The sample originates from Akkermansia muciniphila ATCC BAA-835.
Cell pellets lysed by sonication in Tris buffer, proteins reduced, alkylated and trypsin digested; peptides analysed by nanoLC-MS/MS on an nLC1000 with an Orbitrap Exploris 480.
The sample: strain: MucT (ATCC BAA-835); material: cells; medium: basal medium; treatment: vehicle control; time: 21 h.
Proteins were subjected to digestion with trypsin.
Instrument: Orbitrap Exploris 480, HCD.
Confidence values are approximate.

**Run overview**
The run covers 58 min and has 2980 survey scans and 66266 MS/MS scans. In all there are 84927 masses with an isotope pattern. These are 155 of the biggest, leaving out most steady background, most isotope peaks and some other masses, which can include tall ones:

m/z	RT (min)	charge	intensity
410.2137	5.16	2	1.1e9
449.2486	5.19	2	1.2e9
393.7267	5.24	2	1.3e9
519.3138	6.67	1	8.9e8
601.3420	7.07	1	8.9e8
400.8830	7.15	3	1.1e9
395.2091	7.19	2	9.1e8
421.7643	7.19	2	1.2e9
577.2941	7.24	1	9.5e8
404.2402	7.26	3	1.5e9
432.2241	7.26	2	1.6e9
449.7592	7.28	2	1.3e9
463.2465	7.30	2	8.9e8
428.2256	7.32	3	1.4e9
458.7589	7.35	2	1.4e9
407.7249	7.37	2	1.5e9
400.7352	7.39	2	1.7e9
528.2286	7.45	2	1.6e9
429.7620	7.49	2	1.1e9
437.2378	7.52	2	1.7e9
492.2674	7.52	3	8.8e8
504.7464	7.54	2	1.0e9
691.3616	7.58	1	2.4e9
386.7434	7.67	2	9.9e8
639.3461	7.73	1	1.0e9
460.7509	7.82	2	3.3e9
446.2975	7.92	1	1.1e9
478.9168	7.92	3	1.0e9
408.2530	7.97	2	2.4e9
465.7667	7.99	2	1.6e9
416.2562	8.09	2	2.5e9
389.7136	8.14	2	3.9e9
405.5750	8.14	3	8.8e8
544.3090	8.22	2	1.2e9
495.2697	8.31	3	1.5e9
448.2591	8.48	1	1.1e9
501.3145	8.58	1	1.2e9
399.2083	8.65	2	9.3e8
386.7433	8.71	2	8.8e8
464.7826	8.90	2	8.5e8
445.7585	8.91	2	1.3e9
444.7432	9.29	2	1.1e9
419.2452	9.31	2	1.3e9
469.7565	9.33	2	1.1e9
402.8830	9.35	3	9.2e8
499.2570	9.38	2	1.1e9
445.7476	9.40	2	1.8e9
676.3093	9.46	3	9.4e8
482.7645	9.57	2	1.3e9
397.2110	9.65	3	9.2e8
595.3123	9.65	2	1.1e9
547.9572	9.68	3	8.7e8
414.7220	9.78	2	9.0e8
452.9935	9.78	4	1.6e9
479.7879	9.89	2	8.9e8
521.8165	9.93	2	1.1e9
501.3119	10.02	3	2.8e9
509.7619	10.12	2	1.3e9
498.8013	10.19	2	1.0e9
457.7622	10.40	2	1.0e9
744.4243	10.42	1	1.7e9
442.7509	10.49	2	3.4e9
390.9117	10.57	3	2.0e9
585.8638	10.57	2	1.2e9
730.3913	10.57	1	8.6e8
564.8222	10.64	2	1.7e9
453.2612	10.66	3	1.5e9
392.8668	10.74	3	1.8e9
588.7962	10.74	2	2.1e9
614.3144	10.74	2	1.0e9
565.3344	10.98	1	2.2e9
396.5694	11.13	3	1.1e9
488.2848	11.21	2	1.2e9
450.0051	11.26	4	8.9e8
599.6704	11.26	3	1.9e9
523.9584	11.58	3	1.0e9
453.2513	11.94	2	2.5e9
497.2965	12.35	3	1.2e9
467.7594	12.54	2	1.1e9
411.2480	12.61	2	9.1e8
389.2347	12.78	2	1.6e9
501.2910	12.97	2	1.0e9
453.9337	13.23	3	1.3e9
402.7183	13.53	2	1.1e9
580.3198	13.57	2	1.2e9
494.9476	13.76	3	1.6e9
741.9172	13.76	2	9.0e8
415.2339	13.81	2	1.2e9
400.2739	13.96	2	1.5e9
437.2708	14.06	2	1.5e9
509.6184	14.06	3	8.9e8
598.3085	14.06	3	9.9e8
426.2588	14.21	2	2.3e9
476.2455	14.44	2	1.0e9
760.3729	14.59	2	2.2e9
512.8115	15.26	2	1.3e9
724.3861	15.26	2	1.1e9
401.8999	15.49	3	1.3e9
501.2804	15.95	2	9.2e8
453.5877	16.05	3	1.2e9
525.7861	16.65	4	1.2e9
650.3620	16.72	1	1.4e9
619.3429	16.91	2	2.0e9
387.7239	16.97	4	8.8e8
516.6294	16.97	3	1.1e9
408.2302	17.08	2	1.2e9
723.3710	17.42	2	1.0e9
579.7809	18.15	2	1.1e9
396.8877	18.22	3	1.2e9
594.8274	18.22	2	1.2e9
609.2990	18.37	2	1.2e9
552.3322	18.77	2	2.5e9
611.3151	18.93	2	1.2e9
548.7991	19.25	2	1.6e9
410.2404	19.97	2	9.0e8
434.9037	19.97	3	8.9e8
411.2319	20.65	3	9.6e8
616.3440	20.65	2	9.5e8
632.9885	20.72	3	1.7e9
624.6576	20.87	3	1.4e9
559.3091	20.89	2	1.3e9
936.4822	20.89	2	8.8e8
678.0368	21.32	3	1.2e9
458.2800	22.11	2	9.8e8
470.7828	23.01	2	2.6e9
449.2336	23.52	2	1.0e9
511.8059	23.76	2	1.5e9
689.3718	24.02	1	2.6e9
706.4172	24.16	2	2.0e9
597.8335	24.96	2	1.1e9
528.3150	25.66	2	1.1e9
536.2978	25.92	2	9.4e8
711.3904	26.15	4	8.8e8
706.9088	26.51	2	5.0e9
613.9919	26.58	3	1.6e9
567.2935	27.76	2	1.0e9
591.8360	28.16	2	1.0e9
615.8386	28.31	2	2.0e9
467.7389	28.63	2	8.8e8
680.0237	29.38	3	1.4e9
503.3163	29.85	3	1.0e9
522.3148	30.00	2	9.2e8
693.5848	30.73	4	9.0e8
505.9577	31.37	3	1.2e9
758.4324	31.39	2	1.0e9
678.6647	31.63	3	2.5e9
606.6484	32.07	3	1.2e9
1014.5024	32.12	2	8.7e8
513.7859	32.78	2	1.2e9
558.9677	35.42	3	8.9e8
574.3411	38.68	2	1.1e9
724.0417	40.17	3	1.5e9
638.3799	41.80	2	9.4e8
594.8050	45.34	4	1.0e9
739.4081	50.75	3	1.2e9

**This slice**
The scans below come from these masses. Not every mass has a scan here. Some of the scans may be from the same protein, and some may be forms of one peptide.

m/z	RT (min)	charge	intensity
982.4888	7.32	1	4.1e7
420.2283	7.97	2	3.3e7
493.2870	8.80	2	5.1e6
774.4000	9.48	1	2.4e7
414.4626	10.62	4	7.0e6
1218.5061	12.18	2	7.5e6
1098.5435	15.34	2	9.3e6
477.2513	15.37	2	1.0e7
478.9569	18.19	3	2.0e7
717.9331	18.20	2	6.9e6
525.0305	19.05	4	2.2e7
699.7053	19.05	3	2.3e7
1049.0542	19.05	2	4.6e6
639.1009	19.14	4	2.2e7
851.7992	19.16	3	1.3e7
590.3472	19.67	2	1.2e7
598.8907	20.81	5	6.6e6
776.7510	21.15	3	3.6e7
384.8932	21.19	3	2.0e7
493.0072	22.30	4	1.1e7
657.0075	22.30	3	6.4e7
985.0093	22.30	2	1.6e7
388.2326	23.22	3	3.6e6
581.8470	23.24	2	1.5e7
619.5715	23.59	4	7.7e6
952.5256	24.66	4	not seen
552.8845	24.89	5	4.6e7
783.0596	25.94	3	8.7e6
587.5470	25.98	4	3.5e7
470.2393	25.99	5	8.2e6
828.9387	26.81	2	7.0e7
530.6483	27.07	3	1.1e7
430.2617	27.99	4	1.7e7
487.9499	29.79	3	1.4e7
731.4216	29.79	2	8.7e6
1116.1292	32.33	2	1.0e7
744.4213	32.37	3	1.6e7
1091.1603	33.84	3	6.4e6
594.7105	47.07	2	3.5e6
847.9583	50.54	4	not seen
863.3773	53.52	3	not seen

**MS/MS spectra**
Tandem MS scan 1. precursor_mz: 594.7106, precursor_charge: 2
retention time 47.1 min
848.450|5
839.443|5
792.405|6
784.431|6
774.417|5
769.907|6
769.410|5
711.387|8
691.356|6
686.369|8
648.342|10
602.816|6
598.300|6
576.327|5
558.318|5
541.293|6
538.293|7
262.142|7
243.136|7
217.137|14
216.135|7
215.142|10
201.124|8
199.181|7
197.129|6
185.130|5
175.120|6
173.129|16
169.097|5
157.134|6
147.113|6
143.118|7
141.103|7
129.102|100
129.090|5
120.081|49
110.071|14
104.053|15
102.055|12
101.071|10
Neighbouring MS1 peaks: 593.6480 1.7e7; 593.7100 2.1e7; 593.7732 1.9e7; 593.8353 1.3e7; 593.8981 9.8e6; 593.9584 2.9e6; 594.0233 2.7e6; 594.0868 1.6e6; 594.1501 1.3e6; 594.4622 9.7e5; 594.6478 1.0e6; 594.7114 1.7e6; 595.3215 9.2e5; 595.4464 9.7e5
First choice: unassigned

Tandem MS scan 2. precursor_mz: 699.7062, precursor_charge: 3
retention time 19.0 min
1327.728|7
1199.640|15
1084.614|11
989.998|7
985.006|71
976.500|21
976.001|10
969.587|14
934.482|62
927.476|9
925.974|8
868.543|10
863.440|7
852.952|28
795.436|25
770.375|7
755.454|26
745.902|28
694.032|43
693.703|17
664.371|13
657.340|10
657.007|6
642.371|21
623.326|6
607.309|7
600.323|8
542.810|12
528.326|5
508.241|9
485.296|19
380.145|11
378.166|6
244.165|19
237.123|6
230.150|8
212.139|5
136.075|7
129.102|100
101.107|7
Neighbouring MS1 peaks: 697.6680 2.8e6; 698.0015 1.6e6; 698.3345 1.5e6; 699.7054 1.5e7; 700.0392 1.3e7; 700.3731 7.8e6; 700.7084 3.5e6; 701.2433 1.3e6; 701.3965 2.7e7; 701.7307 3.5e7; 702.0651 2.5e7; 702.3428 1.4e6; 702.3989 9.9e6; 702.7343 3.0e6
First choice: KTYDVYKDDTLLNRQPK (prob. 99%)
From: ErfK/YbiS/YcfS/YnhG family protein (Amuc_0820, B2UQB8)
Peak identities: 244.165 is y2 | 528.326 is y4 | 642.371 is y5 | 755.454 is y6 | 868.543 is y7 | 969.587 is y8 | 485.296 is y8(2+) | 1084.614 is y9 | 542.810 is y9(2+) | 1199.640 is y10 | 600.323 is y10(2+) | 1327.728 is y11 | 664.371 is y11(2+) | 745.902 is y12(2+) | 795.436 is y13(2+) | 852.952 is y14(2+) | 934.482 is y15(2+) | 623.326 is y15(3+) | 985.006 is y16(2+) | 657.007 is y16(3+) | 230.150 is b2 | 508.241 is b4 | 607.309 is b5 | 770.375 is b6 | 863.440 is b14(2+) | 927.476 is b15(2+) | 976.001 is b16(2+) | 129.102 is y1-H2O | 925.974 is y15-NH3(2+) | 976.500 is y16-NH3(2+) | 212.139 is b2-H2O | 101.107 is a1 | 693.703 is prec-H2O(3+) | 694.032 is prec-NH3(3+) | 378.166 is int YDV | 380.145 is int TYD | 136.075 is Imm-Y | 657.340 is y16(3+)+i

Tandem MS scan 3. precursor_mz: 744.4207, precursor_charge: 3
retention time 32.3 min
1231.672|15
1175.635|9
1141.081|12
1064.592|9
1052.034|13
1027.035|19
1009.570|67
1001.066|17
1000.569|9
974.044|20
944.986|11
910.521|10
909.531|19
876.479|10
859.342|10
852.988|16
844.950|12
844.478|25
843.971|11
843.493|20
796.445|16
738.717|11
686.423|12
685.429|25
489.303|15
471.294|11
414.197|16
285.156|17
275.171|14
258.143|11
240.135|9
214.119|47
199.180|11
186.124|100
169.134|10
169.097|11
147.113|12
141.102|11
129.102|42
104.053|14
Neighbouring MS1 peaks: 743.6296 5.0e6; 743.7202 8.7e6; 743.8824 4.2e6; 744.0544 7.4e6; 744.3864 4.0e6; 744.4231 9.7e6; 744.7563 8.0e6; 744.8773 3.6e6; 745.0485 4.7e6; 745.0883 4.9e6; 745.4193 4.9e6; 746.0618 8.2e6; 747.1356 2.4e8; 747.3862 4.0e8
First choice: NVAEILYRQTSIGTPVTIQK (prob. 99%)
From: ErfK/YbiS/YcfS/YnhG family protein (Amuc_0820, B2UQB8)
Peak identities: 147.113 is y1 | 275.171 is y2 | 489.303 is y4 | 685.429 is y6 | 843.493 is y8 | 796.445 is y14(2+) | 852.988 is y15(2+) | 909.531 is y16(2+) | 974.044 is y17(2+) | 1009.570 is y18(2+) | 214.119 is b2 | 285.156 is b3 | 414.197 is b4 | 129.102 is y1-H2O | 258.143 is y2-NH3 | 471.294 is y4-H2O | 844.478 is y15-NH3(2+) | 1000.569 is y18-H2O(2+) | 1001.066 is y18-NH3(2+) | 186.124 is a2

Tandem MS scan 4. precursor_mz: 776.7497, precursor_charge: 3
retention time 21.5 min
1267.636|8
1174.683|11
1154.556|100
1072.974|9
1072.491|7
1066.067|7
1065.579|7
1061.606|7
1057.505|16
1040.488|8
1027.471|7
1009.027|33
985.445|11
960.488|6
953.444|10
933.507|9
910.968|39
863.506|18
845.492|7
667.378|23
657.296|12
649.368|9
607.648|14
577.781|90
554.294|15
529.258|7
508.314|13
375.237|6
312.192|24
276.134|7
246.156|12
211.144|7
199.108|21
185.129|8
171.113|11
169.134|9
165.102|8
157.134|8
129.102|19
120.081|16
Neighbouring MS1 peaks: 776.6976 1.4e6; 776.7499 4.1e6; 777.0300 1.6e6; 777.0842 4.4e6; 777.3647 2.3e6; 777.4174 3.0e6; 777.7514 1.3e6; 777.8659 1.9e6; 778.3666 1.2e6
First choice: TPLPVPEAQKIPPAQQQESGGR (prob. 90%)
From: ErfK/YbiS/YcfS/YnhG family protein (Amuc_0820, B2UQB8)
Peak identities: 1057.505 is y10 | 529.258 is y10(2+) | 1154.556 is y11 | 577.781 is y11(2+) | 1267.636 is y12 | 910.968 is y17(2+) | 1009.027 is y19(2+) | 1065.579 is y20(2+) | 199.108 is b2 | 312.192 is b3 | 508.314 is b5 | 933.507 is b9 | 1061.606 is b10 | 1174.683 is b11 | 171.113 is a2 | 211.144 is int PL | 554.294 is int PEAQK | 667.378 is int PEAQKI

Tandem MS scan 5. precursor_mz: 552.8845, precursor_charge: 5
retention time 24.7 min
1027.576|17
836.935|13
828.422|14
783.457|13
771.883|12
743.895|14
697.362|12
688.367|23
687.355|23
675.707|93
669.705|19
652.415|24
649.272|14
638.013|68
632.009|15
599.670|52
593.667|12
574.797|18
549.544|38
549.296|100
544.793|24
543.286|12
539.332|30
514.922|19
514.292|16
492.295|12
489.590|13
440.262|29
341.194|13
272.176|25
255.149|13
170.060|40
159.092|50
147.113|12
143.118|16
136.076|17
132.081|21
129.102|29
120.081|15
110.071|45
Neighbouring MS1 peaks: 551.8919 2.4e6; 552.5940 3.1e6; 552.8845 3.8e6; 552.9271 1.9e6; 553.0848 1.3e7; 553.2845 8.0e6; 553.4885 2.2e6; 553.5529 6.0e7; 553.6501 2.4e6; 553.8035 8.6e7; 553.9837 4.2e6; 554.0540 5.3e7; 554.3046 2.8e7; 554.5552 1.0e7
First choice: AVDKSVPEYKNPFHPSTYAHFVAR (prob. 60%); none of these (prob. 40%)
From: ErfK/YbiS/YcfS/YnhG family protein (Amuc_0820, B2UQB8), if the peptide is right
Peak identities: 492.295 is y4 | 574.797 is y10(2+) | 143.118 is a2 | 110.071 is Imm-H | 120.081 is Imm-F | 136.076 is Imm-Y
Probably mixed in: WLDQRDKNKPFMLVVGHK (4+), giving 147.113 is y1 | 341.194 is y3 | 440.262 is y4 | 539.332 is y5 | 652.415 is y6 | 783.457 is y7 | 1027.576 is y9

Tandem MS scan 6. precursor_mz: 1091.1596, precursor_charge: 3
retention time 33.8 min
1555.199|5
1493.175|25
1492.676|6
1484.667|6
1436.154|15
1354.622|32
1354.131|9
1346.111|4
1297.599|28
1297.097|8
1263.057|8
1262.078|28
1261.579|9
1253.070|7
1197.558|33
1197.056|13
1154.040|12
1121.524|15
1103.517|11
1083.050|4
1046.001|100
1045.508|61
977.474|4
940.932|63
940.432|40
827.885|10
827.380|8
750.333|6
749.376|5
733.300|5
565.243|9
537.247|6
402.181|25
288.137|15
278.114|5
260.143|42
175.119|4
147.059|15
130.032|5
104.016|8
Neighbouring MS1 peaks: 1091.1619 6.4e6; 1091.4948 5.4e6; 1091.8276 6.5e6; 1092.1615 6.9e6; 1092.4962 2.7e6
First choice: C(pam)INYNAESTDPIPEGGRFDGSPMPYWQR (prob. 40%); none of these (prob. 60%)
From: ErfK/YbiS/YcfS/YnhG family protein (Amuc_0820, B2UQB8), if the peptide is right
Peak identities: 175.119 is y1 | 749.376 is y5 | 977.474 is y7 | 1121.524 is y9 | 827.380 is y14(2+) | 940.432 is y16(2+) | 1045.508 is y18(2+) | 1197.056 is y21(2+) | 1261.579 is y22(2+) | 1297.097 is y23(2+) | 1354.131 is y24(2+) | 1492.676 is y26(2+) | 288.137 is b2 | 402.181 is b3 | 565.243 is b4 | 750.333 is b6 | 1103.517 is y9-H2O | 1253.070 is y22-NH3(2+) | 733.300 is b6-NH3 | 147.059 is a1 | 260.143 is a2 | 278.114 is int NY | 827.885 is y14(2+)+i | 940.932 is y16(2+)+i | 1046.001 is y18(2+)+i | 1197.558 is y21(2+)+i

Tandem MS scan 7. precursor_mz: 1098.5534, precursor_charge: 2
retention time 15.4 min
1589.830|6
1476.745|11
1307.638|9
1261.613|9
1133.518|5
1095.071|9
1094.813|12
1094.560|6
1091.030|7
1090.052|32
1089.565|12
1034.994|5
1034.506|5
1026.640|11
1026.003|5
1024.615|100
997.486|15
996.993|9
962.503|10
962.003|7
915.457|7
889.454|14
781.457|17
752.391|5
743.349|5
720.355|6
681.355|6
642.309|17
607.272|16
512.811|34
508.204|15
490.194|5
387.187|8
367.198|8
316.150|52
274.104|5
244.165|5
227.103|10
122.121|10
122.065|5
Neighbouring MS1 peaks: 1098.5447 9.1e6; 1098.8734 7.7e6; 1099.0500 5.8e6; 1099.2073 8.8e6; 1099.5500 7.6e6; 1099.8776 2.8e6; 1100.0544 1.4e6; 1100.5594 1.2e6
First choice: TGDYAVISKKEDHASNLYGK (prob. 99%)
From: ErfK/YbiS/YcfS/YnhG family protein (Amuc_0820, B2UQB8)
Peak identities: 367.198 is y3 | 681.355 is y6 | 752.391 is y7 | 889.454 is y8 | 1133.518 is y10 | 1261.613 is y11 | 1476.745 is y13 | 1589.830 is y14 | 962.003 is y17(2+) | 274.104 is b3 | 508.204 is b5 | 607.272 is b6 | 720.355 is b7 | 1307.638 is b12 | 915.457 is b17(2+) | 996.993 is b18(2+) | 490.194 is b5-H2O | 962.503 is y17(2+)+i | 997.486 is b18(2+)+i

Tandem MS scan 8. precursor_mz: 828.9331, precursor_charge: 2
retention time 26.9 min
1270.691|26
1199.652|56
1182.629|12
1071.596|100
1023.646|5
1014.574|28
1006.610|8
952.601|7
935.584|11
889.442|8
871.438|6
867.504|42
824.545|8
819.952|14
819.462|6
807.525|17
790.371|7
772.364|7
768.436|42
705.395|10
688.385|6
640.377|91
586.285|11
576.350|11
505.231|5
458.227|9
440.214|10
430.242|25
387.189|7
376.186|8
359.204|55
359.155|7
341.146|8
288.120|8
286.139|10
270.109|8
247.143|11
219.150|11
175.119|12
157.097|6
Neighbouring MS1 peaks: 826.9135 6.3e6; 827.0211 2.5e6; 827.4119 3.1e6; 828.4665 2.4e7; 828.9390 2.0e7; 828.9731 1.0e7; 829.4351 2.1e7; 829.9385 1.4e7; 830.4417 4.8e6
First choice: VGETAQGFVQPLAPSR (prob. 90%)
From: 3D domain protein (Amuc_0550, B2UP18)
Peak identities: 175.119 is y1 | 359.204 is y3 | 430.242 is y4 | 640.377 is y6 | 768.436 is y7 | 867.504 is y8 | 1014.574 is y9 | 1071.596 is y10 | 1199.652 is y11 | 1270.691 is y12 | 157.097 is b2 | 286.139 is b3 | 387.189 is b4 | 458.227 is b5 | 586.285 is b6 | 790.371 is b8 | 889.442 is b9 | 1182.629 is y11-NH3 | 440.214 is b5-H2O | 772.364 is b8-H2O | 871.438 is b9-H2O | 270.109 is int GET-H2O | 288.120 is int GET | 359.155 is int GETA
Probably mixed in: FVEEQAGAPILLGRR (2+), giving 247.143 is b2 | 376.186 is b3 | 505.231 is b4 | 824.545 is y7 | 952.601 is y9 | 1023.646 is y10

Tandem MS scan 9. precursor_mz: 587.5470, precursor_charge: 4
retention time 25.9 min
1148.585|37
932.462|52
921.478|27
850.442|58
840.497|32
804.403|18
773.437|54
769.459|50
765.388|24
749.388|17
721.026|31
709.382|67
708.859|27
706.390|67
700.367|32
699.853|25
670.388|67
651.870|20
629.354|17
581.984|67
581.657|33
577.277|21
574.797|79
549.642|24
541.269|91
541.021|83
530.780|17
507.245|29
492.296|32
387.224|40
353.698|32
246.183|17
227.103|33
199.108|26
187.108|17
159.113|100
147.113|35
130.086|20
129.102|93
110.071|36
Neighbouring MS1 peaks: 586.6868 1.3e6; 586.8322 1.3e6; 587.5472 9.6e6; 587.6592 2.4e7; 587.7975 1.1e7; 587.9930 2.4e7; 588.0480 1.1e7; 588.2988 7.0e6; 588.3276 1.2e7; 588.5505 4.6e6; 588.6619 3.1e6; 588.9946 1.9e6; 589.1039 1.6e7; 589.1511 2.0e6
First choice: SVPEYKNPFHPSTYAHFVAR (prob. 90%)
From: ErfK/YbiS/YcfS/YnhG family protein (Amuc_0820, B2UQB8)
Peak identities: 492.296 is y4 | 629.354 is y5 | 1148.585 is y10 | 574.797 is y10(2+) | 765.388 is y13(2+) | 721.026 is y18(3+) | 541.021 is y18(4+) | 187.108 is b2 | 159.113 is a2 | 110.071 is Imm-H | 541.269 is y18(4+)+i

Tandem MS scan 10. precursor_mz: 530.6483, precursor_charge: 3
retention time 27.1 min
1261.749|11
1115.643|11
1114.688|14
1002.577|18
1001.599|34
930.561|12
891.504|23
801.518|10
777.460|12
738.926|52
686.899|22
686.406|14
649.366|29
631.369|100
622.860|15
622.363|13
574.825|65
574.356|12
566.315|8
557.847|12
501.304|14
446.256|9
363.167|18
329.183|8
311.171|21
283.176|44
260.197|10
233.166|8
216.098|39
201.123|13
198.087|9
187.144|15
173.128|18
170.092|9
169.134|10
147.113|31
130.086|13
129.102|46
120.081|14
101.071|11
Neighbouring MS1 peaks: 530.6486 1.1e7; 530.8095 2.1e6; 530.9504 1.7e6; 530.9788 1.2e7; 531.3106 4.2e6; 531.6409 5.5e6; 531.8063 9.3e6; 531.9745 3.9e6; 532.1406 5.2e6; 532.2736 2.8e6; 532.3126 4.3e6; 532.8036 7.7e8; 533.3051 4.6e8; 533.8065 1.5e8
First choice: ISQFIAEVKGELKK (prob. 99%)
From: Preprotein translocase, SecE subunit (Amuc_1047, B2UQY8)
Peak identities: 147.113 is y1 | 574.356 is y5 | 801.518 is y7 | 930.561 is y8 | 1001.599 is y9 | 501.304 is y9(2+) | 1114.688 is y10 | 557.847 is y10(2+) | 1261.749 is y11 | 738.926 is y13(2+) | 201.123 is b2 | 329.183 is b3 | 129.102 is y1-H2O | 130.086 is y1-NH3 | 622.860 is y11-NH3(2+) | 686.406 is y12-H2O(2+) | 686.899 is y12-NH3(2+) | 311.171 is b3-H2O | 649.366 is b12-H2O(2+) | 173.128 is a2 | 198.087 is int SQ-H2O | 216.098 is int SQ | 363.167 is int SQF | 101.071 is Imm-Q | 120.081 is Imm-F

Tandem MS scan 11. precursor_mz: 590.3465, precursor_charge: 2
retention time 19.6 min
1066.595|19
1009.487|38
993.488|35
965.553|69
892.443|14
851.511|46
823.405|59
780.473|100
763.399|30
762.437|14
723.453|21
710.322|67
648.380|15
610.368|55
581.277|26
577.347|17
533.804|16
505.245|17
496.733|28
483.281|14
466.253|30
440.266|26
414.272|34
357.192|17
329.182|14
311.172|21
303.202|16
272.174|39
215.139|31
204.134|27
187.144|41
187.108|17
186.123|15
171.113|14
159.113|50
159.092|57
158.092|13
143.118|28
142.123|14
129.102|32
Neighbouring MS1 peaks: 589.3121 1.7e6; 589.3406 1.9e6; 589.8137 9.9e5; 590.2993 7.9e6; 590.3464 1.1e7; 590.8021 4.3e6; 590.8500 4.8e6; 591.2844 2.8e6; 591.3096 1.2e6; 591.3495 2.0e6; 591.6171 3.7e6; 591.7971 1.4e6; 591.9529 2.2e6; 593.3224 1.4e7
First choice: LTNAGLGLHVGK (prob. 99%)
From: ErfK/YbiS/YcfS/YnhG family protein (Amuc_0820, B2UQB8)
Peak identities: 204.134 is y2 | 303.202 is y3 | 440.266 is y4 | 610.368 is y6 | 723.453 is y7 | 780.473 is y8 | 851.511 is y9 | 965.553 is y10 | 483.281 is y10(2+) | 1066.595 is y11 | 533.804 is y11(2+) | 215.139 is b2 | 329.182 is b3 | 129.102 is y1-H2O | 186.123 is y2-H2O | 187.108 is y2-NH3 | 311.172 is b3-H2O | 187.144 is a2 | 143.118 is int GL-CO | 171.113 is int GL

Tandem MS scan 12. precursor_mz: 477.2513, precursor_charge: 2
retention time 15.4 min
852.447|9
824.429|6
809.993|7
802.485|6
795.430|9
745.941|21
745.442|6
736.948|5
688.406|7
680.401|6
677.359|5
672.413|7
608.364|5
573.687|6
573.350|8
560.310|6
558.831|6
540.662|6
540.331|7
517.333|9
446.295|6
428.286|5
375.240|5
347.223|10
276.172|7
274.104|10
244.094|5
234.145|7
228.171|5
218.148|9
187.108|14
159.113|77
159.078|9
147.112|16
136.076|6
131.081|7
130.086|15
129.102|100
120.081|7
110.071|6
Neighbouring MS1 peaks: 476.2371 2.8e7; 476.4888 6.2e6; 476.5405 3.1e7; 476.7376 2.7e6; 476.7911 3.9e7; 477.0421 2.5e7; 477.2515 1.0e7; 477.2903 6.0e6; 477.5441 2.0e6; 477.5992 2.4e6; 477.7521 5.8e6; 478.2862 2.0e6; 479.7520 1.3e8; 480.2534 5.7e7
Compared with scan 7, the neutral mass is about 1242.60 Da lighter. Shared peaks include scan 7's b3. Shifted by that mass: that scan's y13 to 234.145 (y2 here), y14 to 347.223 (y3 here).
First choice: TGDYAVISK (prob. 99%)
From: ErfK/YbiS/YcfS/YnhG family protein (Amuc_0820, B2UQB8)
Peak identities: 147.112 is y1 | 234.145 is y2 | 347.223 is y3 | 446.295 is y4 | 517.333 is y5 | 680.401 is y6 | 795.430 is y7 | 852.447 is y8 | 159.078 is b2 | 274.104 is b3 | 129.102 is y1-H2O | 130.086 is y1-NH3 | 428.286 is y4-H2O | 131.081 is a2 | 136.076 is Imm-Y

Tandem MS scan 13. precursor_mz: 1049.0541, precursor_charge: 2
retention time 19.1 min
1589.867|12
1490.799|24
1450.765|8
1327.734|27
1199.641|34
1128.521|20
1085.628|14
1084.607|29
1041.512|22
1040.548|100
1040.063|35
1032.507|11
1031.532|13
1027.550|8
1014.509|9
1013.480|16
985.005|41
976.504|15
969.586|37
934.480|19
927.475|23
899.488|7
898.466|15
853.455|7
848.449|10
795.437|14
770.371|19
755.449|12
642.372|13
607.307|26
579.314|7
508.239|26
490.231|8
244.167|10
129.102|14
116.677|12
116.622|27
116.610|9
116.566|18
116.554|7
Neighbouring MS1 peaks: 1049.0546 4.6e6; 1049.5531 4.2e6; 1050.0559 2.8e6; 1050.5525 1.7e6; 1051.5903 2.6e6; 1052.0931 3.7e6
Same neutral mass as scan 2, in a different charge state and at about the same time. The peaks in common include that scan's y6, y8, y9, y10, y11, y13(2+), y15(2+) and y16(2+).
First choice: KTYDVYKDDTLLNRQPK (prob. 99%)
From: ErfK/YbiS/YcfS/YnhG family protein (Amuc_0820, B2UQB8)
Peak identities: 244.167 is y2 | 642.372 is y5 | 755.449 is y6 | 969.586 is y8 | 1084.607 is y9 | 1199.641 is y10 | 1327.734 is y11 | 1490.799 is y12 | 1589.867 is y13 | 795.437 is y13(2+) | 934.480 is y15(2+) | 985.005 is y16(2+) | 508.239 is b4 | 607.307 is b5 | 770.371 is b6 | 898.466 is b7 | 1128.521 is b9 | 927.475 is b15(2+) | 129.102 is y1-H2O | 490.231 is b4-H2O | 579.314 is a5 | 1040.548 is prec-NH3(2+)

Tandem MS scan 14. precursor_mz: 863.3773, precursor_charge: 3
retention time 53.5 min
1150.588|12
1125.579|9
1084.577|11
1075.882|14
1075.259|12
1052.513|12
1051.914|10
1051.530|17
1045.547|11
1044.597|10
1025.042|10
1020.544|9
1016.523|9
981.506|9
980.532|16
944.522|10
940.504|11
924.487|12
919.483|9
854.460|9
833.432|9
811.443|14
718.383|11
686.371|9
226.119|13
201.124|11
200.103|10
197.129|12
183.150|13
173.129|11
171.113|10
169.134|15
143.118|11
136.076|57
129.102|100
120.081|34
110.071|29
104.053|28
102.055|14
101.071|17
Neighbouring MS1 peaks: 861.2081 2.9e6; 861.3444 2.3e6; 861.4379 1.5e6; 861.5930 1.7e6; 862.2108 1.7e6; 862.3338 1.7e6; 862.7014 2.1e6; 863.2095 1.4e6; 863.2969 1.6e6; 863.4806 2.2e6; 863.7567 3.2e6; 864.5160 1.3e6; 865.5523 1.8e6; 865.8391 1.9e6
First choice: no reliable match

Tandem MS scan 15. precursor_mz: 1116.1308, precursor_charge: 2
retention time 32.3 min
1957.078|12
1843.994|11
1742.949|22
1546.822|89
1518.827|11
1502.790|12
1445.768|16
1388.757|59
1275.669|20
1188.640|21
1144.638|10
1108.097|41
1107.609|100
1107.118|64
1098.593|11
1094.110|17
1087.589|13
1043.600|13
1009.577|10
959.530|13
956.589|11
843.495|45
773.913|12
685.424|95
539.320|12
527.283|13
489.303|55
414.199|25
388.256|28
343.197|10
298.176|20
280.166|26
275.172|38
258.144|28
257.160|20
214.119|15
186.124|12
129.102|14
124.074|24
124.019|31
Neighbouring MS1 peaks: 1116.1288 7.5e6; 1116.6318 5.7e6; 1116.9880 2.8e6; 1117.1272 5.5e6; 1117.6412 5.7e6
The same neutral mass as scan 3, in a different charge state and at about the same time. Shared peaks include that scan's b2, b4, y2, y4, y6, y8 and y18(2+).
First choice: NVAEILYRQTSIGTPVTIQK (prob. 99%)
From: ErfK/YbiS/YcfS/YnhG family protein (Amuc_0820, B2UQB8)
Peak identities: 275.172 is y2 | 388.256 is y3 | 489.303 is y4 | 685.424 is y6 | 843.495 is y8 | 1009.577 is y18(2+) | 214.119 is b2 | 414.199 is b4 | 527.283 is b5 | 959.530 is b8 | 1087.589 is b9 | 1188.640 is b10 | 1275.669 is b11 | 1388.757 is b12 | 1445.768 is b13 | 1546.822 is b14 | 773.913 is b14(2+) | 1742.949 is b16 | 1843.994 is b17 | 1957.078 is b18 | 129.102 is y1-H2O | 258.144 is y2-NH3 | 186.124 is a2 | 257.160 is a3 | 1518.827 is a14 | 1107.118 is prec-H2O(2+) | 1107.609 is prec-NH3(2+) | 280.166 is int TPV-H2O | 298.176 is int TPV | 343.197 is int TIQ | 539.320 is int PVTIQ

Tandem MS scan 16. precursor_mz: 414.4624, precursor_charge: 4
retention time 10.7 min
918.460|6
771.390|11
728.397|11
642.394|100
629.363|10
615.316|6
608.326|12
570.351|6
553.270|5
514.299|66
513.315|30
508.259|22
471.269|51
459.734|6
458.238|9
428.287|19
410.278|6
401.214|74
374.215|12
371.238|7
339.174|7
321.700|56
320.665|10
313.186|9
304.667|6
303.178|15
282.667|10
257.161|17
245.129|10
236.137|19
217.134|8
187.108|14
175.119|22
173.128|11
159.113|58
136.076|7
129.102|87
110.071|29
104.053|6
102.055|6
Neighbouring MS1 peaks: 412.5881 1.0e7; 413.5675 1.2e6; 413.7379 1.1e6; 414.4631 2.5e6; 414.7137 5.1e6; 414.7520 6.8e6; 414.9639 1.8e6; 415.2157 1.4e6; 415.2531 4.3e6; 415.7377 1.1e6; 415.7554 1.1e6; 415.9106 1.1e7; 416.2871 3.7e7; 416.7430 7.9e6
First choice: DKHKMPFYHPAQR (prob. 99%)
From: 3D domain protein (Amuc_0550, B2UP18)
Peak identities: 175.119 is y1 | 303.178 is y2 | 374.215 is y3 | 471.269 is y4 | 236.137 is y4(2+) | 608.326 is y5 | 304.667 is y5(2+) | 771.390 is y6 | 918.460 is y7 | 459.734 is y7(2+) | 508.259 is y8(2+) | 339.174 is y8(3+) | 320.665 is b5(2+) | 104.053 is Imm-M | 110.071 is Imm-H | 136.076 is Imm-Y
Probably mixed in: SVKLPER (2+), giving 187.108 is b2 | 401.214 is y3 | 428.287 is b4 | 514.299 is y4 | 642.394 is y5

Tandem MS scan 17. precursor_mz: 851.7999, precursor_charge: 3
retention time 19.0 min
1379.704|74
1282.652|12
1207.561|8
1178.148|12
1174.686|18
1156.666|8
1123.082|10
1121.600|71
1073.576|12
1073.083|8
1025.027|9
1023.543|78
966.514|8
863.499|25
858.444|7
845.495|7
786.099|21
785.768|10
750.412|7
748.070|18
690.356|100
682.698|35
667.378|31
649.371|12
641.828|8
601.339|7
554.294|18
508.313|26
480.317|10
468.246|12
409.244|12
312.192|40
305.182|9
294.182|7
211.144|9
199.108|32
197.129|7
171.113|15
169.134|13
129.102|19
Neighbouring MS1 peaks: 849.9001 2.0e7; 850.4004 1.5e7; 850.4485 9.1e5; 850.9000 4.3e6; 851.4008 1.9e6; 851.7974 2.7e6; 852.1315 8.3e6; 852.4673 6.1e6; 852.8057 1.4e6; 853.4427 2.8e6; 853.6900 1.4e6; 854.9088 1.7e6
Compared with scan 4, this peptide measures about 225.15 Da heavier. Shared peaks include scan 4's b2, b3, b5 and b11. Shifted by that mass, divided by the ion's charge: scan 4's y10 to 1282.652 (y12 here), y10(2+) to 641.828 (y12(2+) here), y11 to 1379.704 (y13 here), y11(2+) to 690.356 (y13(2+) here), y17(2+) to 1023.543 (y19(2+) here).
First choice: TPLPVPEAQKIPPAQQQESGGRKP (prob. 90%)
From: ErfK/YbiS/YcfS/YnhG family protein (Amuc_0820, B2UQB8)
Peak identities: 601.339 is y6 | 858.444 is y8 | 1282.652 is y12 | 641.828 is y12(2+) | 1379.704 is y13 | 690.356 is y13(2+) | 1023.543 is y19(2+) | 1073.083 is y20(2+) | 1121.600 is y21(2+) | 748.070 is y21(3+) | 1178.148 is y22(2+) | 785.768 is y22(3+) | 199.108 is b2 | 312.192 is b3 | 409.244 is b4 | 508.313 is b5 | 1174.686 is b11 | 294.182 is b3-H2O | 1156.666 is b11-H2O | 171.113 is a2 | 480.317 is a5 | 169.134 is int PV-CO | 197.129 is int PV | 211.144 is int PL | 554.294 is int PEAQK | 667.378 is int PEAQKI | 786.099 is y22(3+)+i | 1073.576 is y20(2+)+i

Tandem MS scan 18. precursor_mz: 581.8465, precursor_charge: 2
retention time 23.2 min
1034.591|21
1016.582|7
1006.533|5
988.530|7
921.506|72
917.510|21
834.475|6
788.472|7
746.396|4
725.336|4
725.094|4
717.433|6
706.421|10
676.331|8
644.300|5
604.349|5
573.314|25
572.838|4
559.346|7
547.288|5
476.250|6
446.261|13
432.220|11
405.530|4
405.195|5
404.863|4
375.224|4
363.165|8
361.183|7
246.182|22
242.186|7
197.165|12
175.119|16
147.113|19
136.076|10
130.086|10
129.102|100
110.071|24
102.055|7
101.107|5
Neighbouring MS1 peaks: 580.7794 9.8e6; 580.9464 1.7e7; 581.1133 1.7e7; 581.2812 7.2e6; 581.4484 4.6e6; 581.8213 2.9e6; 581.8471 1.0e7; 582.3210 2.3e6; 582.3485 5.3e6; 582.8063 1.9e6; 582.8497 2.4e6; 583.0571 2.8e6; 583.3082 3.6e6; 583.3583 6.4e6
First choice: KISQFIAEVK (prob. 99%)
From: Preprotein translocase, SecE subunit (Amuc_1047, B2UQY8)
Peak identities: 147.113 is y1 | 246.182 is y2 | 375.224 is y3 | 446.261 is y4 | 559.346 is y5 | 706.421 is y6 | 834.475 is y7 | 921.506 is y8 | 1034.591 is y9 | 242.186 is b2 | 604.349 is b5 | 717.433 is b6 | 788.472 is b7 | 917.510 is b8 | 1016.582 is b9 | 129.102 is y1-H2O | 130.086 is y1-NH3 | 101.107 is a1 | 572.838 is prec-H2O(2+) | 363.165 is int SQF | 476.250 is int ISQF | 102.055 is Imm-E

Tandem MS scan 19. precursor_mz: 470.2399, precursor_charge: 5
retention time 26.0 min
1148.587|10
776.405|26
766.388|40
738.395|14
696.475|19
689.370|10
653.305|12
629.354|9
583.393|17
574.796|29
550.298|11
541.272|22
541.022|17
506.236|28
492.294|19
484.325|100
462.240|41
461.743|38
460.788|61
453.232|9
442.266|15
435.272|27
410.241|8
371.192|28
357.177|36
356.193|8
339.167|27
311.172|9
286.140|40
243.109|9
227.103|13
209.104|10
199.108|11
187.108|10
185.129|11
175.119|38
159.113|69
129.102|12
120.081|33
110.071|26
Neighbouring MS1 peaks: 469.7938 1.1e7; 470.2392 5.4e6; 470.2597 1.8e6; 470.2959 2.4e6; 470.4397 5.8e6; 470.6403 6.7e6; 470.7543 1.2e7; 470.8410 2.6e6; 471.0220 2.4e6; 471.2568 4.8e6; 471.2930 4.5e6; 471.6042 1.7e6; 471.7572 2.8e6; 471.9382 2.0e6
The same neutral mass as scan 9, at another charge and at about the same time. The peaks in common include that scan's b2, y4, y5, y10 and y10(2+).
First choice: SVPEYKNPFHPSTYAHFVAR (prob. 90%)
From: ErfK/YbiS/YcfS/YnhG family protein (Amuc_0820, B2UQB8)
Peak identities: 175.119 is y1 | 492.294 is y4 | 629.354 is y5 | 1148.587 is y10 | 574.796 is y10(2+) | 187.108 is b2 | 159.113 is a2 | 286.140 is int PST | 110.071 is Imm-H | 120.081 is Imm-F
Probably mixed in: QNLVPLVR (2+), giving 243.109 is b2 | 356.193 is b3 | 484.325 is y4 | 583.393 is y5 | 696.475 is y6

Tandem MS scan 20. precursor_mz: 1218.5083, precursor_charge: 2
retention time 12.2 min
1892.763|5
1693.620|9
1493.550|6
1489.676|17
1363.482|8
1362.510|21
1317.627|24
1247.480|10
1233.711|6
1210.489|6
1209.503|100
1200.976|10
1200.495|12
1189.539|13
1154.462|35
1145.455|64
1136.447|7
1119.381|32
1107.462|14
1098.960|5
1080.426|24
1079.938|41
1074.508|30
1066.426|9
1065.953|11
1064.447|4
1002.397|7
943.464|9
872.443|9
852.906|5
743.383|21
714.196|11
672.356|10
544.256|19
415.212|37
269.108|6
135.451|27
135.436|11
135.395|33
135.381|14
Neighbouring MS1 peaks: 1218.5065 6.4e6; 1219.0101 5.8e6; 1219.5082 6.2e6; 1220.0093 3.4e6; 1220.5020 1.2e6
First choice: no reliable match

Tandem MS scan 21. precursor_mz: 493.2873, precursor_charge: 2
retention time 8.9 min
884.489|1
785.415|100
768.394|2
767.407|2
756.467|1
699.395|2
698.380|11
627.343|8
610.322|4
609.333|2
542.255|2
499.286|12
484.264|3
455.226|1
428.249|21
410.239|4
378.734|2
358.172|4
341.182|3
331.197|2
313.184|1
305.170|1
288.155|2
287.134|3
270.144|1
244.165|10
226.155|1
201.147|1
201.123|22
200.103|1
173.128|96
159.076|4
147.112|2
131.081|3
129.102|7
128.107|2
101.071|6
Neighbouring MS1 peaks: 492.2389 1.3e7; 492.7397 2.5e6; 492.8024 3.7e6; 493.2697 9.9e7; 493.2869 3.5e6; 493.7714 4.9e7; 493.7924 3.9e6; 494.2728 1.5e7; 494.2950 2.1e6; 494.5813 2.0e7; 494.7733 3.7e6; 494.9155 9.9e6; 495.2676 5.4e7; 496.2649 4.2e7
First choice: SAAPSSKLPK (prob. 70%); none of these (prob. 30%)
From: 3D domain protein (Amuc_0550, B2UP18), if the peptide is right
Peak identities: 147.112 is y1 | 244.165 is y2 | 756.467 is y7 | 378.734 is y7(2+) | 159.076 is b2 | 129.102 is y1-H2O | 226.155 is y2-H2O | 131.081 is a2
Probably mixed in: TVSAQAPSPK (2+), giving 201.123 is b2 | 288.155 is b3 | 331.197 is y3 | 428.249 is y4 | 499.286 is y5 | 627.343 is y6 | 698.380 is y7 | 785.415 is y8 | 884.489 is y9

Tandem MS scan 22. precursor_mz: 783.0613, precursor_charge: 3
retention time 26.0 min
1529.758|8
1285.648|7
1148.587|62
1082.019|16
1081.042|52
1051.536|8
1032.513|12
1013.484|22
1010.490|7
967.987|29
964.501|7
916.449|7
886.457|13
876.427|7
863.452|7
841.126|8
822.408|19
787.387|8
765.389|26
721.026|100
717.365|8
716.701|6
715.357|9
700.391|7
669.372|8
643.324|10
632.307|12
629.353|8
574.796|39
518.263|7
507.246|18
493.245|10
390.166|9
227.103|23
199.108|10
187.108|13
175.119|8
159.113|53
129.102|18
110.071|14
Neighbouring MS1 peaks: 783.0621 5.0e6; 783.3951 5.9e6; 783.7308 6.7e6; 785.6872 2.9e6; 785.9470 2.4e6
Same neutral mass as scan 19, in a different charge state and at about the same time. The peaks in common include that scan's b2, y1, y5, y10 and y10(2+).
First choice: SVPEYKNPFHPSTYAHFVAR (prob. 99%)
From: ErfK/YbiS/YcfS/YnhG family protein (Amuc_0820, B2UQB8)
Peak identities: 175.119 is y1 | 629.353 is y5 | 700.391 is y6 | 863.452 is y7 | 964.501 is y8 | 1051.536 is y9 | 1148.587 is y10 | 574.796 is y10(2+) | 1285.648 is y11 | 643.324 is y11(2+) | 1529.758 is y13 | 765.389 is y13(2+) | 822.408 is y14(2+) | 886.457 is y15(2+) | 967.987 is y16(2+) | 1032.513 is y17(2+) | 1081.042 is y18(2+) | 721.026 is y18(3+) | 187.108 is b2 | 159.113 is a2 | 199.108 is int PE-CO | 227.103 is int PE | 390.166 is int PEY | 518.263 is int PEYK | 632.307 is int PEYKN | 110.071 is Imm-H

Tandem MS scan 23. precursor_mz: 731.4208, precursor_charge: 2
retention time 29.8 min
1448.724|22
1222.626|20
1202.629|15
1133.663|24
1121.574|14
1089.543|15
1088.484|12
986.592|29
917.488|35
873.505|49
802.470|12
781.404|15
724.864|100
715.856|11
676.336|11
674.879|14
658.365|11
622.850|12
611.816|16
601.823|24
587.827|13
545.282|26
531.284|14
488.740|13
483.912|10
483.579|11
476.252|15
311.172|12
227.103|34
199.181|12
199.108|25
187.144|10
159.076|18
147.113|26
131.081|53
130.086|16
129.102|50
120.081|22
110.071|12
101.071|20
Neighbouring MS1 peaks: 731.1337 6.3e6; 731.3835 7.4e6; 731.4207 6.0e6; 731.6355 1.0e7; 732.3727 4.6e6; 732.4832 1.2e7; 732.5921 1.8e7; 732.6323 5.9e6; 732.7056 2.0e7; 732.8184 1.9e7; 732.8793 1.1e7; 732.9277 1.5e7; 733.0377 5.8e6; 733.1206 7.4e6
Relative to scan 10, the neutral mass is about 128.10 Da lighter. The peaks in common include that scan's y1. Moved by the same mass, divided by the ion's charge: scan 10's y8 to 802.470 (y7 here), y9 to 873.505 (y8 here), y10 to 986.592 (y9 here), y11 to 1133.663 (y10 here), y13(2+) to 674.879 (y12(2+) here).
First choice: ISQFIAEVKGELK (prob. 99%)
From: Preprotein translocase, SecE subunit (Amuc_1047, B2UQY8)
Peak identities: 147.113 is y1 | 802.470 is y7 | 873.505 is y8 | 986.592 is y9 | 1133.663 is y10 | 674.879 is y12(2+) | 476.252 is b4 | 1202.629 is b11 | 601.823 is b11(2+) | 658.365 is b12(2+) | 129.102 is y1-H2O | 130.086 is y1-NH3 | 622.850 is y11-NH3(2+) | 311.172 is b3-H2O | 101.071 is Imm-Q | 120.081 is Imm-F
Probably mixed in: SAPEKNYKDTILLPETGFPMRGDLTK (4+), giving 159.076 is b2 | 917.488 is y8 | 1121.574 is y10 | 1222.626 is y11 | 1448.724 is y13

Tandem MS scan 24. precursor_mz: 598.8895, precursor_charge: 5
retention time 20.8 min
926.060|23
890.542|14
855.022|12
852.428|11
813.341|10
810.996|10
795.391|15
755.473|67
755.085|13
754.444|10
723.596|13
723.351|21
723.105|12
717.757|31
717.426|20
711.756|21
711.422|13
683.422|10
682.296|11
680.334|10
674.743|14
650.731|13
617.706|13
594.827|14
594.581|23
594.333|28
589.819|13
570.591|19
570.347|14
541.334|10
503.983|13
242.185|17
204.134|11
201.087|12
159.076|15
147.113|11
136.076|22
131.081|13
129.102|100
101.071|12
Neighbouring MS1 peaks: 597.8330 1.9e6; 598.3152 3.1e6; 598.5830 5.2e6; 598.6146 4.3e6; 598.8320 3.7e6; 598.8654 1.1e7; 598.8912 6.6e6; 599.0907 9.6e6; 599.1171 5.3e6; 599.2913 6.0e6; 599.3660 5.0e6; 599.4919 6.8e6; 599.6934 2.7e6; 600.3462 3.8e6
First choice: TGDYAVISKKEDHASNLYGKMYDAEGK (prob. 60%); none of these (prob. 40%)
From: ErfK/YbiS/YcfS/YnhG family protein (Amuc_0820, B2UQB8), if the peptide is right
Peak identities: 147.113 is y1 | 204.134 is y2 | 682.296 is y6 | 813.341 is y7 | 795.391 is y21(3+) | 159.076 is b2 | 129.102 is y1-H2O | 131.081 is a2 | 136.076 is Imm-Y

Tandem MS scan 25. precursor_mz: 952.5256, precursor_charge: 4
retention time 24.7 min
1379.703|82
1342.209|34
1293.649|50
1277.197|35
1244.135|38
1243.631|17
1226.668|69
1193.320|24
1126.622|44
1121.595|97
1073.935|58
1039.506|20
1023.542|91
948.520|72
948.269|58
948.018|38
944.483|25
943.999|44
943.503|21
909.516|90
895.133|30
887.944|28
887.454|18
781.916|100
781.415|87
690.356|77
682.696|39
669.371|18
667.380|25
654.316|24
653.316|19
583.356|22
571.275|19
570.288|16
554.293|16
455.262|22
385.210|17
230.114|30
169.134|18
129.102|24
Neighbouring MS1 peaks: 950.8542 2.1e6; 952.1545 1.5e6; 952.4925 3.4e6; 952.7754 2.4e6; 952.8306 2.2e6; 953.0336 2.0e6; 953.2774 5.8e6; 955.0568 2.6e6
Against scan 17, the neutral mass is about 1253.70 Da heavier. Shared peaks include scan 17's y13, y13(2+), y19(2+) and y21(2+).
First choice: QTSIGTPVTIQKTPLPVPEAQKIPPAQQQESGGRKP (prob. 60%); none of these (prob. 40%)
From: ErfK/YbiS/YcfS/YnhG family protein (Amuc_0820, B2UQB8), if the peptide is right
Peak identities: 1379.703 is y13 | 690.356 is y13(2+) | 1023.542 is y19(2+) | 682.696 is y19(3+) | 1121.595 is y21(2+) | 1226.668 is y23(2+) | 1277.197 is y24(2+) | 1073.935 is y30(3+) | 1193.320 is y34(3+) | 230.114 is b2 | 570.288 is b6-H2O | 571.275 is b6-NH3 | 669.371 is b13-H2O(2+) | 948.018 is prec-H2O(4+) | 948.269 is prec-NH3(4+) | 455.262 is int QKTP | 554.293 is int PEAQK | 667.380 is int PEAQKI | 948.520 is prec-NH3(4+)+i

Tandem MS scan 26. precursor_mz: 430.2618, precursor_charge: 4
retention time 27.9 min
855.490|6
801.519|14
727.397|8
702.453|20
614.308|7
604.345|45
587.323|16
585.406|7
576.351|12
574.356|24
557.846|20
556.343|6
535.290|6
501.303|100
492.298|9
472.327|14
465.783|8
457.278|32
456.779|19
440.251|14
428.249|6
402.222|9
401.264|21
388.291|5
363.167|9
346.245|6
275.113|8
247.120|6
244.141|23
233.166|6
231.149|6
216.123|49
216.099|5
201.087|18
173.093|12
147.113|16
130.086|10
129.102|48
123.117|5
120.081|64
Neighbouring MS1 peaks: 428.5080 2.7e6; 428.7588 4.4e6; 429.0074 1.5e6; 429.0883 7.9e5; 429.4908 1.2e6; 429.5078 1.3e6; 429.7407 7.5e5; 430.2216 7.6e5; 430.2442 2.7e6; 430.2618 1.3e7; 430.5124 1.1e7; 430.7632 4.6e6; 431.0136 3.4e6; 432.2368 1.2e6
Compared with scan 10, the neutral mass is about 128.10 Da heavier. Shared peaks include scan 10's y1, y5, y7, y9(2+) and y10(2+). Shifted by that mass: that scan's b3 to 457.278 (b4 here).
First choice: KISQFIAEVKGELKK (prob. 99%)
From: Preprotein translocase, SecE subunit (Amuc_1047, B2UQY8)
Peak identities: 147.113 is y1 | 388.291 is y3 | 574.356 is y5 | 702.453 is y6 | 801.519 is y7 | 401.264 is y7(2+) | 465.783 is y8(2+) | 501.303 is y9(2+) | 557.846 is y10(2+) | 457.278 is b4 | 604.345 is b5 | 129.102 is y1-H2O | 130.086 is y1-NH3 | 556.343 is y5-H2O | 456.779 is y8-H2O(2+) | 492.298 is y9-H2O(2+) | 440.251 is b4-NH3 | 587.323 is b5-NH3 | 576.351 is a5 | 173.093 is int AE-CO | 201.087 is int AE | 216.099 is int SQ | 363.167 is int SQF | 428.249 is int AEVK | 120.081 is Imm-F

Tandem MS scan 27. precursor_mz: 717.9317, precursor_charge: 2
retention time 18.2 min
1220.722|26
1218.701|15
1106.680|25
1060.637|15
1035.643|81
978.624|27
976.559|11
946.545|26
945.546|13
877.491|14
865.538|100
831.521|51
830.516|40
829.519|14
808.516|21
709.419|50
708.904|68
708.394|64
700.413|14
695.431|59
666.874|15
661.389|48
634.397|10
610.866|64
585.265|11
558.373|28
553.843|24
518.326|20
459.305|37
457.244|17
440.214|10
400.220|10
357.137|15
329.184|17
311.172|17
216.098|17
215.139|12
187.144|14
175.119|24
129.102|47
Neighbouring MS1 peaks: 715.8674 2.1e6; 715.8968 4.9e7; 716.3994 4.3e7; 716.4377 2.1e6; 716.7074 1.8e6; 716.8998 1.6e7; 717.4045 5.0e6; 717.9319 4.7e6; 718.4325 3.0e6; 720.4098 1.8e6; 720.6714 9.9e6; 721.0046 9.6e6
Against scan 11, the neutral mass is about 255.17 Da heavier. Recurring here: scan 11's b2 and b3. Shifted by that mass: that scan's y2 to 459.305 (y4 here), y3 to 558.373 (y5 here), y4 to 695.431 (y6 here), y6 to 865.538 (y8 here), y7 to 978.624 (y9 here).
First choice: LTNAGLGLHVGKVR (prob. 99%)
From: ErfK/YbiS/YcfS/YnhG family protein (Amuc_0820, B2UQB8)
Peak identities: 175.119 is y1 | 459.305 is y4 | 558.373 is y5 | 695.431 is y6 | 808.516 is y7 | 865.538 is y8 | 978.624 is y9 | 1035.643 is y10 | 518.326 is y10(2+) | 1106.680 is y11 | 553.843 is y11(2+) | 1220.722 is y12 | 610.866 is y12(2+) | 661.389 is y13(2+) | 215.139 is b2 | 329.184 is b3 | 400.220 is b4 | 457.244 is b5 | 877.491 is b9 | 976.559 is b10 | 311.172 is b3-H2O | 440.214 is b5-NH3 | 187.144 is a2 | 709.419 is prec-NH3(2+) | 216.098 is int TN

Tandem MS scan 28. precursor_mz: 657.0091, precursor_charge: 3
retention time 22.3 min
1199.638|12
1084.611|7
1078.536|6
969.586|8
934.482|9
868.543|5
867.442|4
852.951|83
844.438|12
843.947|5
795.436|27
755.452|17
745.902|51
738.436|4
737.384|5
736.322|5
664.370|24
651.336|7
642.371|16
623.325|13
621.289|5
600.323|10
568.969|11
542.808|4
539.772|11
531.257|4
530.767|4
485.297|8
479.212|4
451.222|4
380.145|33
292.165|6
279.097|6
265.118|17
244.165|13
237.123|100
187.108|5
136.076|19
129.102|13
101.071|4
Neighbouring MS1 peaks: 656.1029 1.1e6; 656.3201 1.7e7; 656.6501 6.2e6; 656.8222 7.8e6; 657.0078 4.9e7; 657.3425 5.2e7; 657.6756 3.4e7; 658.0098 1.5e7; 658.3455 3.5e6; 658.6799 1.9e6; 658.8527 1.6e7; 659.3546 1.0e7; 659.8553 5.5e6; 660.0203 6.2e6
Relative to scan 13, the neutral mass is about 128.09 Da lighter. Shared peaks include that scan's y2, y5, y6, y8, y9, y10, y13(2+) and y15(2+). Moved by the same mass: that scan's b4 to 380.145 (b3 here), b5 to 479.212 (b4 here).
First choice: TYDVYKDDTLLNRQPK (prob. 99%)
From: ErfK/YbiS/YcfS/YnhG family protein (Amuc_0820, B2UQB8)
Peak identities: 244.165 is y2 | 642.371 is y5 | 755.452 is y6 | 868.543 is y7 | 969.586 is y8 | 485.297 is y8(2+) | 1084.611 is y9 | 542.808 is y9(2+) | 1199.638 is y10 | 600.323 is y10(2+) | 664.370 is y11(2+) | 745.902 is y12(2+) | 795.436 is y13(2+) | 852.951 is y14(2+) | 568.969 is y14(3+) | 934.482 is y15(2+) | 623.325 is y15(3+) | 265.118 is b2 | 380.145 is b3 | 479.212 is b4 | 129.102 is y1-H2O | 737.384 is y12-NH3(2+) | 843.947 is y14-H2O(2+) | 844.438 is y14-NH3(2+) | 237.123 is a2 | 451.222 is a4 | 651.336 is prec-NH3(3+) | 279.097 is int YD | 292.165 is int YK | 101.071 is Imm-Q | 136.076 is Imm-Y

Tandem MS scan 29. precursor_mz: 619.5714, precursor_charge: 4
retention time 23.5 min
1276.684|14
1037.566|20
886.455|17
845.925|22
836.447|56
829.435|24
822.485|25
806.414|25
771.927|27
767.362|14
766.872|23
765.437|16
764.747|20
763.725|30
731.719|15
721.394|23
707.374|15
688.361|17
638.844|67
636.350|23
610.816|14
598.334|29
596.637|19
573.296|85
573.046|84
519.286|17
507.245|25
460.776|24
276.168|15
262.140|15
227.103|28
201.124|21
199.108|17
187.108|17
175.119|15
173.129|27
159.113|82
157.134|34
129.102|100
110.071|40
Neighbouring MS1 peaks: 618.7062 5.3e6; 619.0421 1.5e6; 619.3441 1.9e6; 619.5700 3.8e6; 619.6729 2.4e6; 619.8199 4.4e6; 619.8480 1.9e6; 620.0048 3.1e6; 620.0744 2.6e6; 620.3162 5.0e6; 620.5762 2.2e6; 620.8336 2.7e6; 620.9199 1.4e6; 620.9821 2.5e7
Compared with scan 19, the neutral mass is about 128.09 Da heavier. Shared peaks include scan 19's b2. Moved by the same mass, divided by the ion's charge: scan 19's y10 to 1276.684 (y11 here), y10(2+) to 638.844 (y11(2+) here).
First choice: SVPEYKNPFHPSTYAHFVARK (prob. 90%)
From: ErfK/YbiS/YcfS/YnhG family protein (Amuc_0820, B2UQB8)
Peak identities: 1276.684 is y11 | 638.844 is y11(2+) | 707.374 is y12(2+) | 829.435 is y14(2+) | 886.455 is y15(2+) | 688.361 is y17(3+) | 763.725 is y19(3+) | 573.046 is y19(4+) | 187.108 is b2 | 129.102 is y1-H2O | 159.113 is a2 | 110.071 is Imm-H | 573.296 is y19(4+)+i

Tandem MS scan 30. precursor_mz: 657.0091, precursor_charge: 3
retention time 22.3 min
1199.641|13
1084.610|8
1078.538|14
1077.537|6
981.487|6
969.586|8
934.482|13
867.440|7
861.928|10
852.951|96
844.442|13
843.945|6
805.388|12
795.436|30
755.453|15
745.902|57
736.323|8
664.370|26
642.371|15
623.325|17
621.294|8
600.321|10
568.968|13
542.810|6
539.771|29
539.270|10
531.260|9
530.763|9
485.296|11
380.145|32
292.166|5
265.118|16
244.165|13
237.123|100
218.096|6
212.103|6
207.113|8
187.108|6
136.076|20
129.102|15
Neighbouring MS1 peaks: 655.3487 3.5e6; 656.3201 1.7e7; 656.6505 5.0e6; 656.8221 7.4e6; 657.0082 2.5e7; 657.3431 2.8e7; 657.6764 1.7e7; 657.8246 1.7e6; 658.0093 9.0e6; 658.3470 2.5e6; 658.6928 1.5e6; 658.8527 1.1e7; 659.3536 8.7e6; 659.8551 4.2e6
Same precursor as scan 28 and at about the same time. Recurring here: that scan's y10(2+), y11(2+), y12(2+), y13(2+), y14(2+), y14(3+), y15(2+) and y15(3+).
First choice: TYDVYKDDTLLNRQPK (prob. 99%)
From: ErfK/YbiS/YcfS/YnhG family protein (Amuc_0820, B2UQB8)
Peak identities: 244.165 is y2 | 642.371 is y5 | 755.453 is y6 | 969.586 is y8 | 485.296 is y8(2+) | 1084.610 is y9 | 542.810 is y9(2+) | 1199.641 is y10 | 600.321 is y10(2+) | 664.370 is y11(2+) | 745.902 is y12(2+) | 795.436 is y13(2+) | 852.951 is y14(2+) | 568.968 is y14(3+) | 934.482 is y15(2+) | 623.325 is y15(3+) | 265.118 is b2 | 380.145 is b3 | 129.102 is y1-H2O | 843.945 is y14-H2O(2+) | 844.442 is y14-NH3(2+) | 237.123 is a2 | 292.166 is int YK | 136.076 is Imm-Y

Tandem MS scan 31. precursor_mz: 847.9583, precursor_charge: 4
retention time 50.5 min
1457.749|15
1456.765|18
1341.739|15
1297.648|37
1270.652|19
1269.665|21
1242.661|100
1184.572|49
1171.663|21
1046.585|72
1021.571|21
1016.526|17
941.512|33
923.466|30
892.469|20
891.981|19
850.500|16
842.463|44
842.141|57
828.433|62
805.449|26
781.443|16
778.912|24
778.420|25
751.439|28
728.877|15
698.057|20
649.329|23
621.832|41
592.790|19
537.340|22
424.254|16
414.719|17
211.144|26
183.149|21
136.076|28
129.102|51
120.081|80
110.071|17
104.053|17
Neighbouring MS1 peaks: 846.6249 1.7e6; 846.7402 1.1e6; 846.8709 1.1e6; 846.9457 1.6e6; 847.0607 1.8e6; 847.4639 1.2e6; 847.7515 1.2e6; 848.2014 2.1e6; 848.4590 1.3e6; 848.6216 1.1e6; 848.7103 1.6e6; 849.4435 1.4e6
First choice: no reliable match

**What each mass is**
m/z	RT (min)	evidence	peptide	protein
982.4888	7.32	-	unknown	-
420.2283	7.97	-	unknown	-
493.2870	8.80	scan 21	SAAPSSKLPK (uncertain)	3D domain protein (B2UP18), if the peptide is right
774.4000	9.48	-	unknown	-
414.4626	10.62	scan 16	DKHKMPFYHPAQR	3D domain protein (B2UP18)
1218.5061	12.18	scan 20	unknown	-
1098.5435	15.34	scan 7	TGDYAVISKKEDHASNLYGK	ErfK/YbiS/YcfS/YnhG family protein (B2UQB8)
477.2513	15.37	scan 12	TGDYAVISK	ErfK/YbiS/YcfS/YnhG family protein (B2UQB8)
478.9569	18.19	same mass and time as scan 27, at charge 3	LTNAGLGLHVGKVR	ErfK/YbiS/YcfS/YnhG family protein (B2UQB8)
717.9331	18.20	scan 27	LTNAGLGLHVGKVR	ErfK/YbiS/YcfS/YnhG family protein (B2UQB8)
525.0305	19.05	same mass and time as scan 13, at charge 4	KTYDVYKDDTLLNRQPK	ErfK/YbiS/YcfS/YnhG family protein (B2UQB8)
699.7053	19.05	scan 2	KTYDVYKDDTLLNRQPK	ErfK/YbiS/YcfS/YnhG family protein (B2UQB8)
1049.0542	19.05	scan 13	KTYDVYKDDTLLNRQPK	ErfK/YbiS/YcfS/YnhG family protein (B2UQB8)
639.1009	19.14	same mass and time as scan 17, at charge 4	TPLPVPEAQKIPPAQQQESGGRKP	ErfK/YbiS/YcfS/YnhG family protein (B2UQB8)
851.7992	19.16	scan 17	TPLPVPEAQKIPPAQQQESGGRKP	ErfK/YbiS/YcfS/YnhG family protein (B2UQB8)
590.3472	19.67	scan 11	LTNAGLGLHVGK	ErfK/YbiS/YcfS/YnhG family protein (B2UQB8)
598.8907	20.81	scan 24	TGDYAVISKKEDHASNLYGKMYDAEGK (uncertain)	ErfK/YbiS/YcfS/YnhG family protein (B2UQB8), if the peptide is right
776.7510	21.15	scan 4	TPLPVPEAQKIPPAQQQESGGR	ErfK/YbiS/YcfS/YnhG family protein (B2UQB8)
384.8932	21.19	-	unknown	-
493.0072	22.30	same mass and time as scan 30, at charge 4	TYDVYKDDTLLNRQPK	ErfK/YbiS/YcfS/YnhG family protein (B2UQB8)
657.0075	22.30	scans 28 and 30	TYDVYKDDTLLNRQPK	ErfK/YbiS/YcfS/YnhG family protein (B2UQB8)
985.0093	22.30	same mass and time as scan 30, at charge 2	TYDVYKDDTLLNRQPK	ErfK/YbiS/YcfS/YnhG family protein (B2UQB8)
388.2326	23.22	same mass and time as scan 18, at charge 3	KISQFIAEVK	Preprotein translocase, SecE subunit (B2UQY8)
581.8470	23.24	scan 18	KISQFIAEVK	Preprotein translocase, SecE subunit (B2UQY8)
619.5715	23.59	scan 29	SVPEYKNPFHPSTYAHFVARK	ErfK/YbiS/YcfS/YnhG family protein (B2UQB8)
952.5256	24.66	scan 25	QTSIGTPVTIQKTPLPVPEAQKIPPAQQQESGGRKP (uncertain)	ErfK/YbiS/YcfS/YnhG family protein (B2UQB8), if the peptide is right
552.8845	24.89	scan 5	AVDKSVPEYKNPFHPSTYAHFVAR (uncertain)	ErfK/YbiS/YcfS/YnhG family protein (B2UQB8), if the peptide is right
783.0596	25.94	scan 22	SVPEYKNPFHPSTYAHFVAR	ErfK/YbiS/YcfS/YnhG family protein (B2UQB8)
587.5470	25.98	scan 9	SVPEYKNPFHPSTYAHFVAR	ErfK/YbiS/YcfS/YnhG family protein (B2UQB8)
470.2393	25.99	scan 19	SVPEYKNPFHPSTYAHFVAR	ErfK/YbiS/YcfS/YnhG family protein (B2UQB8)
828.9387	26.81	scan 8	VGETAQGFVQPLAPSR	3D domain protein (B2UP18)
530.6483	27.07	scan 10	ISQFIAEVKGELKK	Preprotein translocase, SecE subunit (B2UQY8)
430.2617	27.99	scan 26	KISQFIAEVKGELKK	Preprotein translocase, SecE subunit (B2UQY8)
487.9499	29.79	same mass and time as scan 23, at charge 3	ISQFIAEVKGELK	Preprotein translocase, SecE subunit (B2UQY8)
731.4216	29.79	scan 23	ISQFIAEVKGELK	Preprotein translocase, SecE subunit (B2UQY8)
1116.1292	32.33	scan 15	NVAEILYRQTSIGTPVTIQK	ErfK/YbiS/YcfS/YnhG family protein (B2UQB8)
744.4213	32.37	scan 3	NVAEILYRQTSIGTPVTIQK	ErfK/YbiS/YcfS/YnhG family protein (B2UQB8)
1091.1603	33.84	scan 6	C(pam)INYNAESTDPIPEGGRFDGSPMPYWQR (only a guess)	ErfK/YbiS/YcfS/YnhG family protein (B2UQB8), if the peptide is right
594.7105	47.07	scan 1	unknown	-
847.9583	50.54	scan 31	unknown	-
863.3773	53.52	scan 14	unknown	-

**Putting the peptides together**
- Scans 2, 3, 4, 7, 9, 11, 12, 13, 15, 17, 19, 22, 27, 28, 29 and 30: 11 peptides of ErfK/YbiS/YcfS/YnhG family protein (Amuc_0820, B2UQB8). These scans cover residues 39-59, 63-79, 118-137, 173-186 and 200-243 of its 243 residues. Scans 5, 6, 24 and 25 may belong here too.
- Scans 8 and 16: 2 peptides of 3D domain protein (Amuc_0550, B2UP18). These scans cover residues 43-58 and 72-84 of its 223 residues. Scan 21 may belong here too.
- Scans 10, 18, 23 and 26: 4 peptides of Preprotein translocase, SecE subunit (Amuc_1047, B2UQY8). These scans cover residues 4-18 of its 75 residues.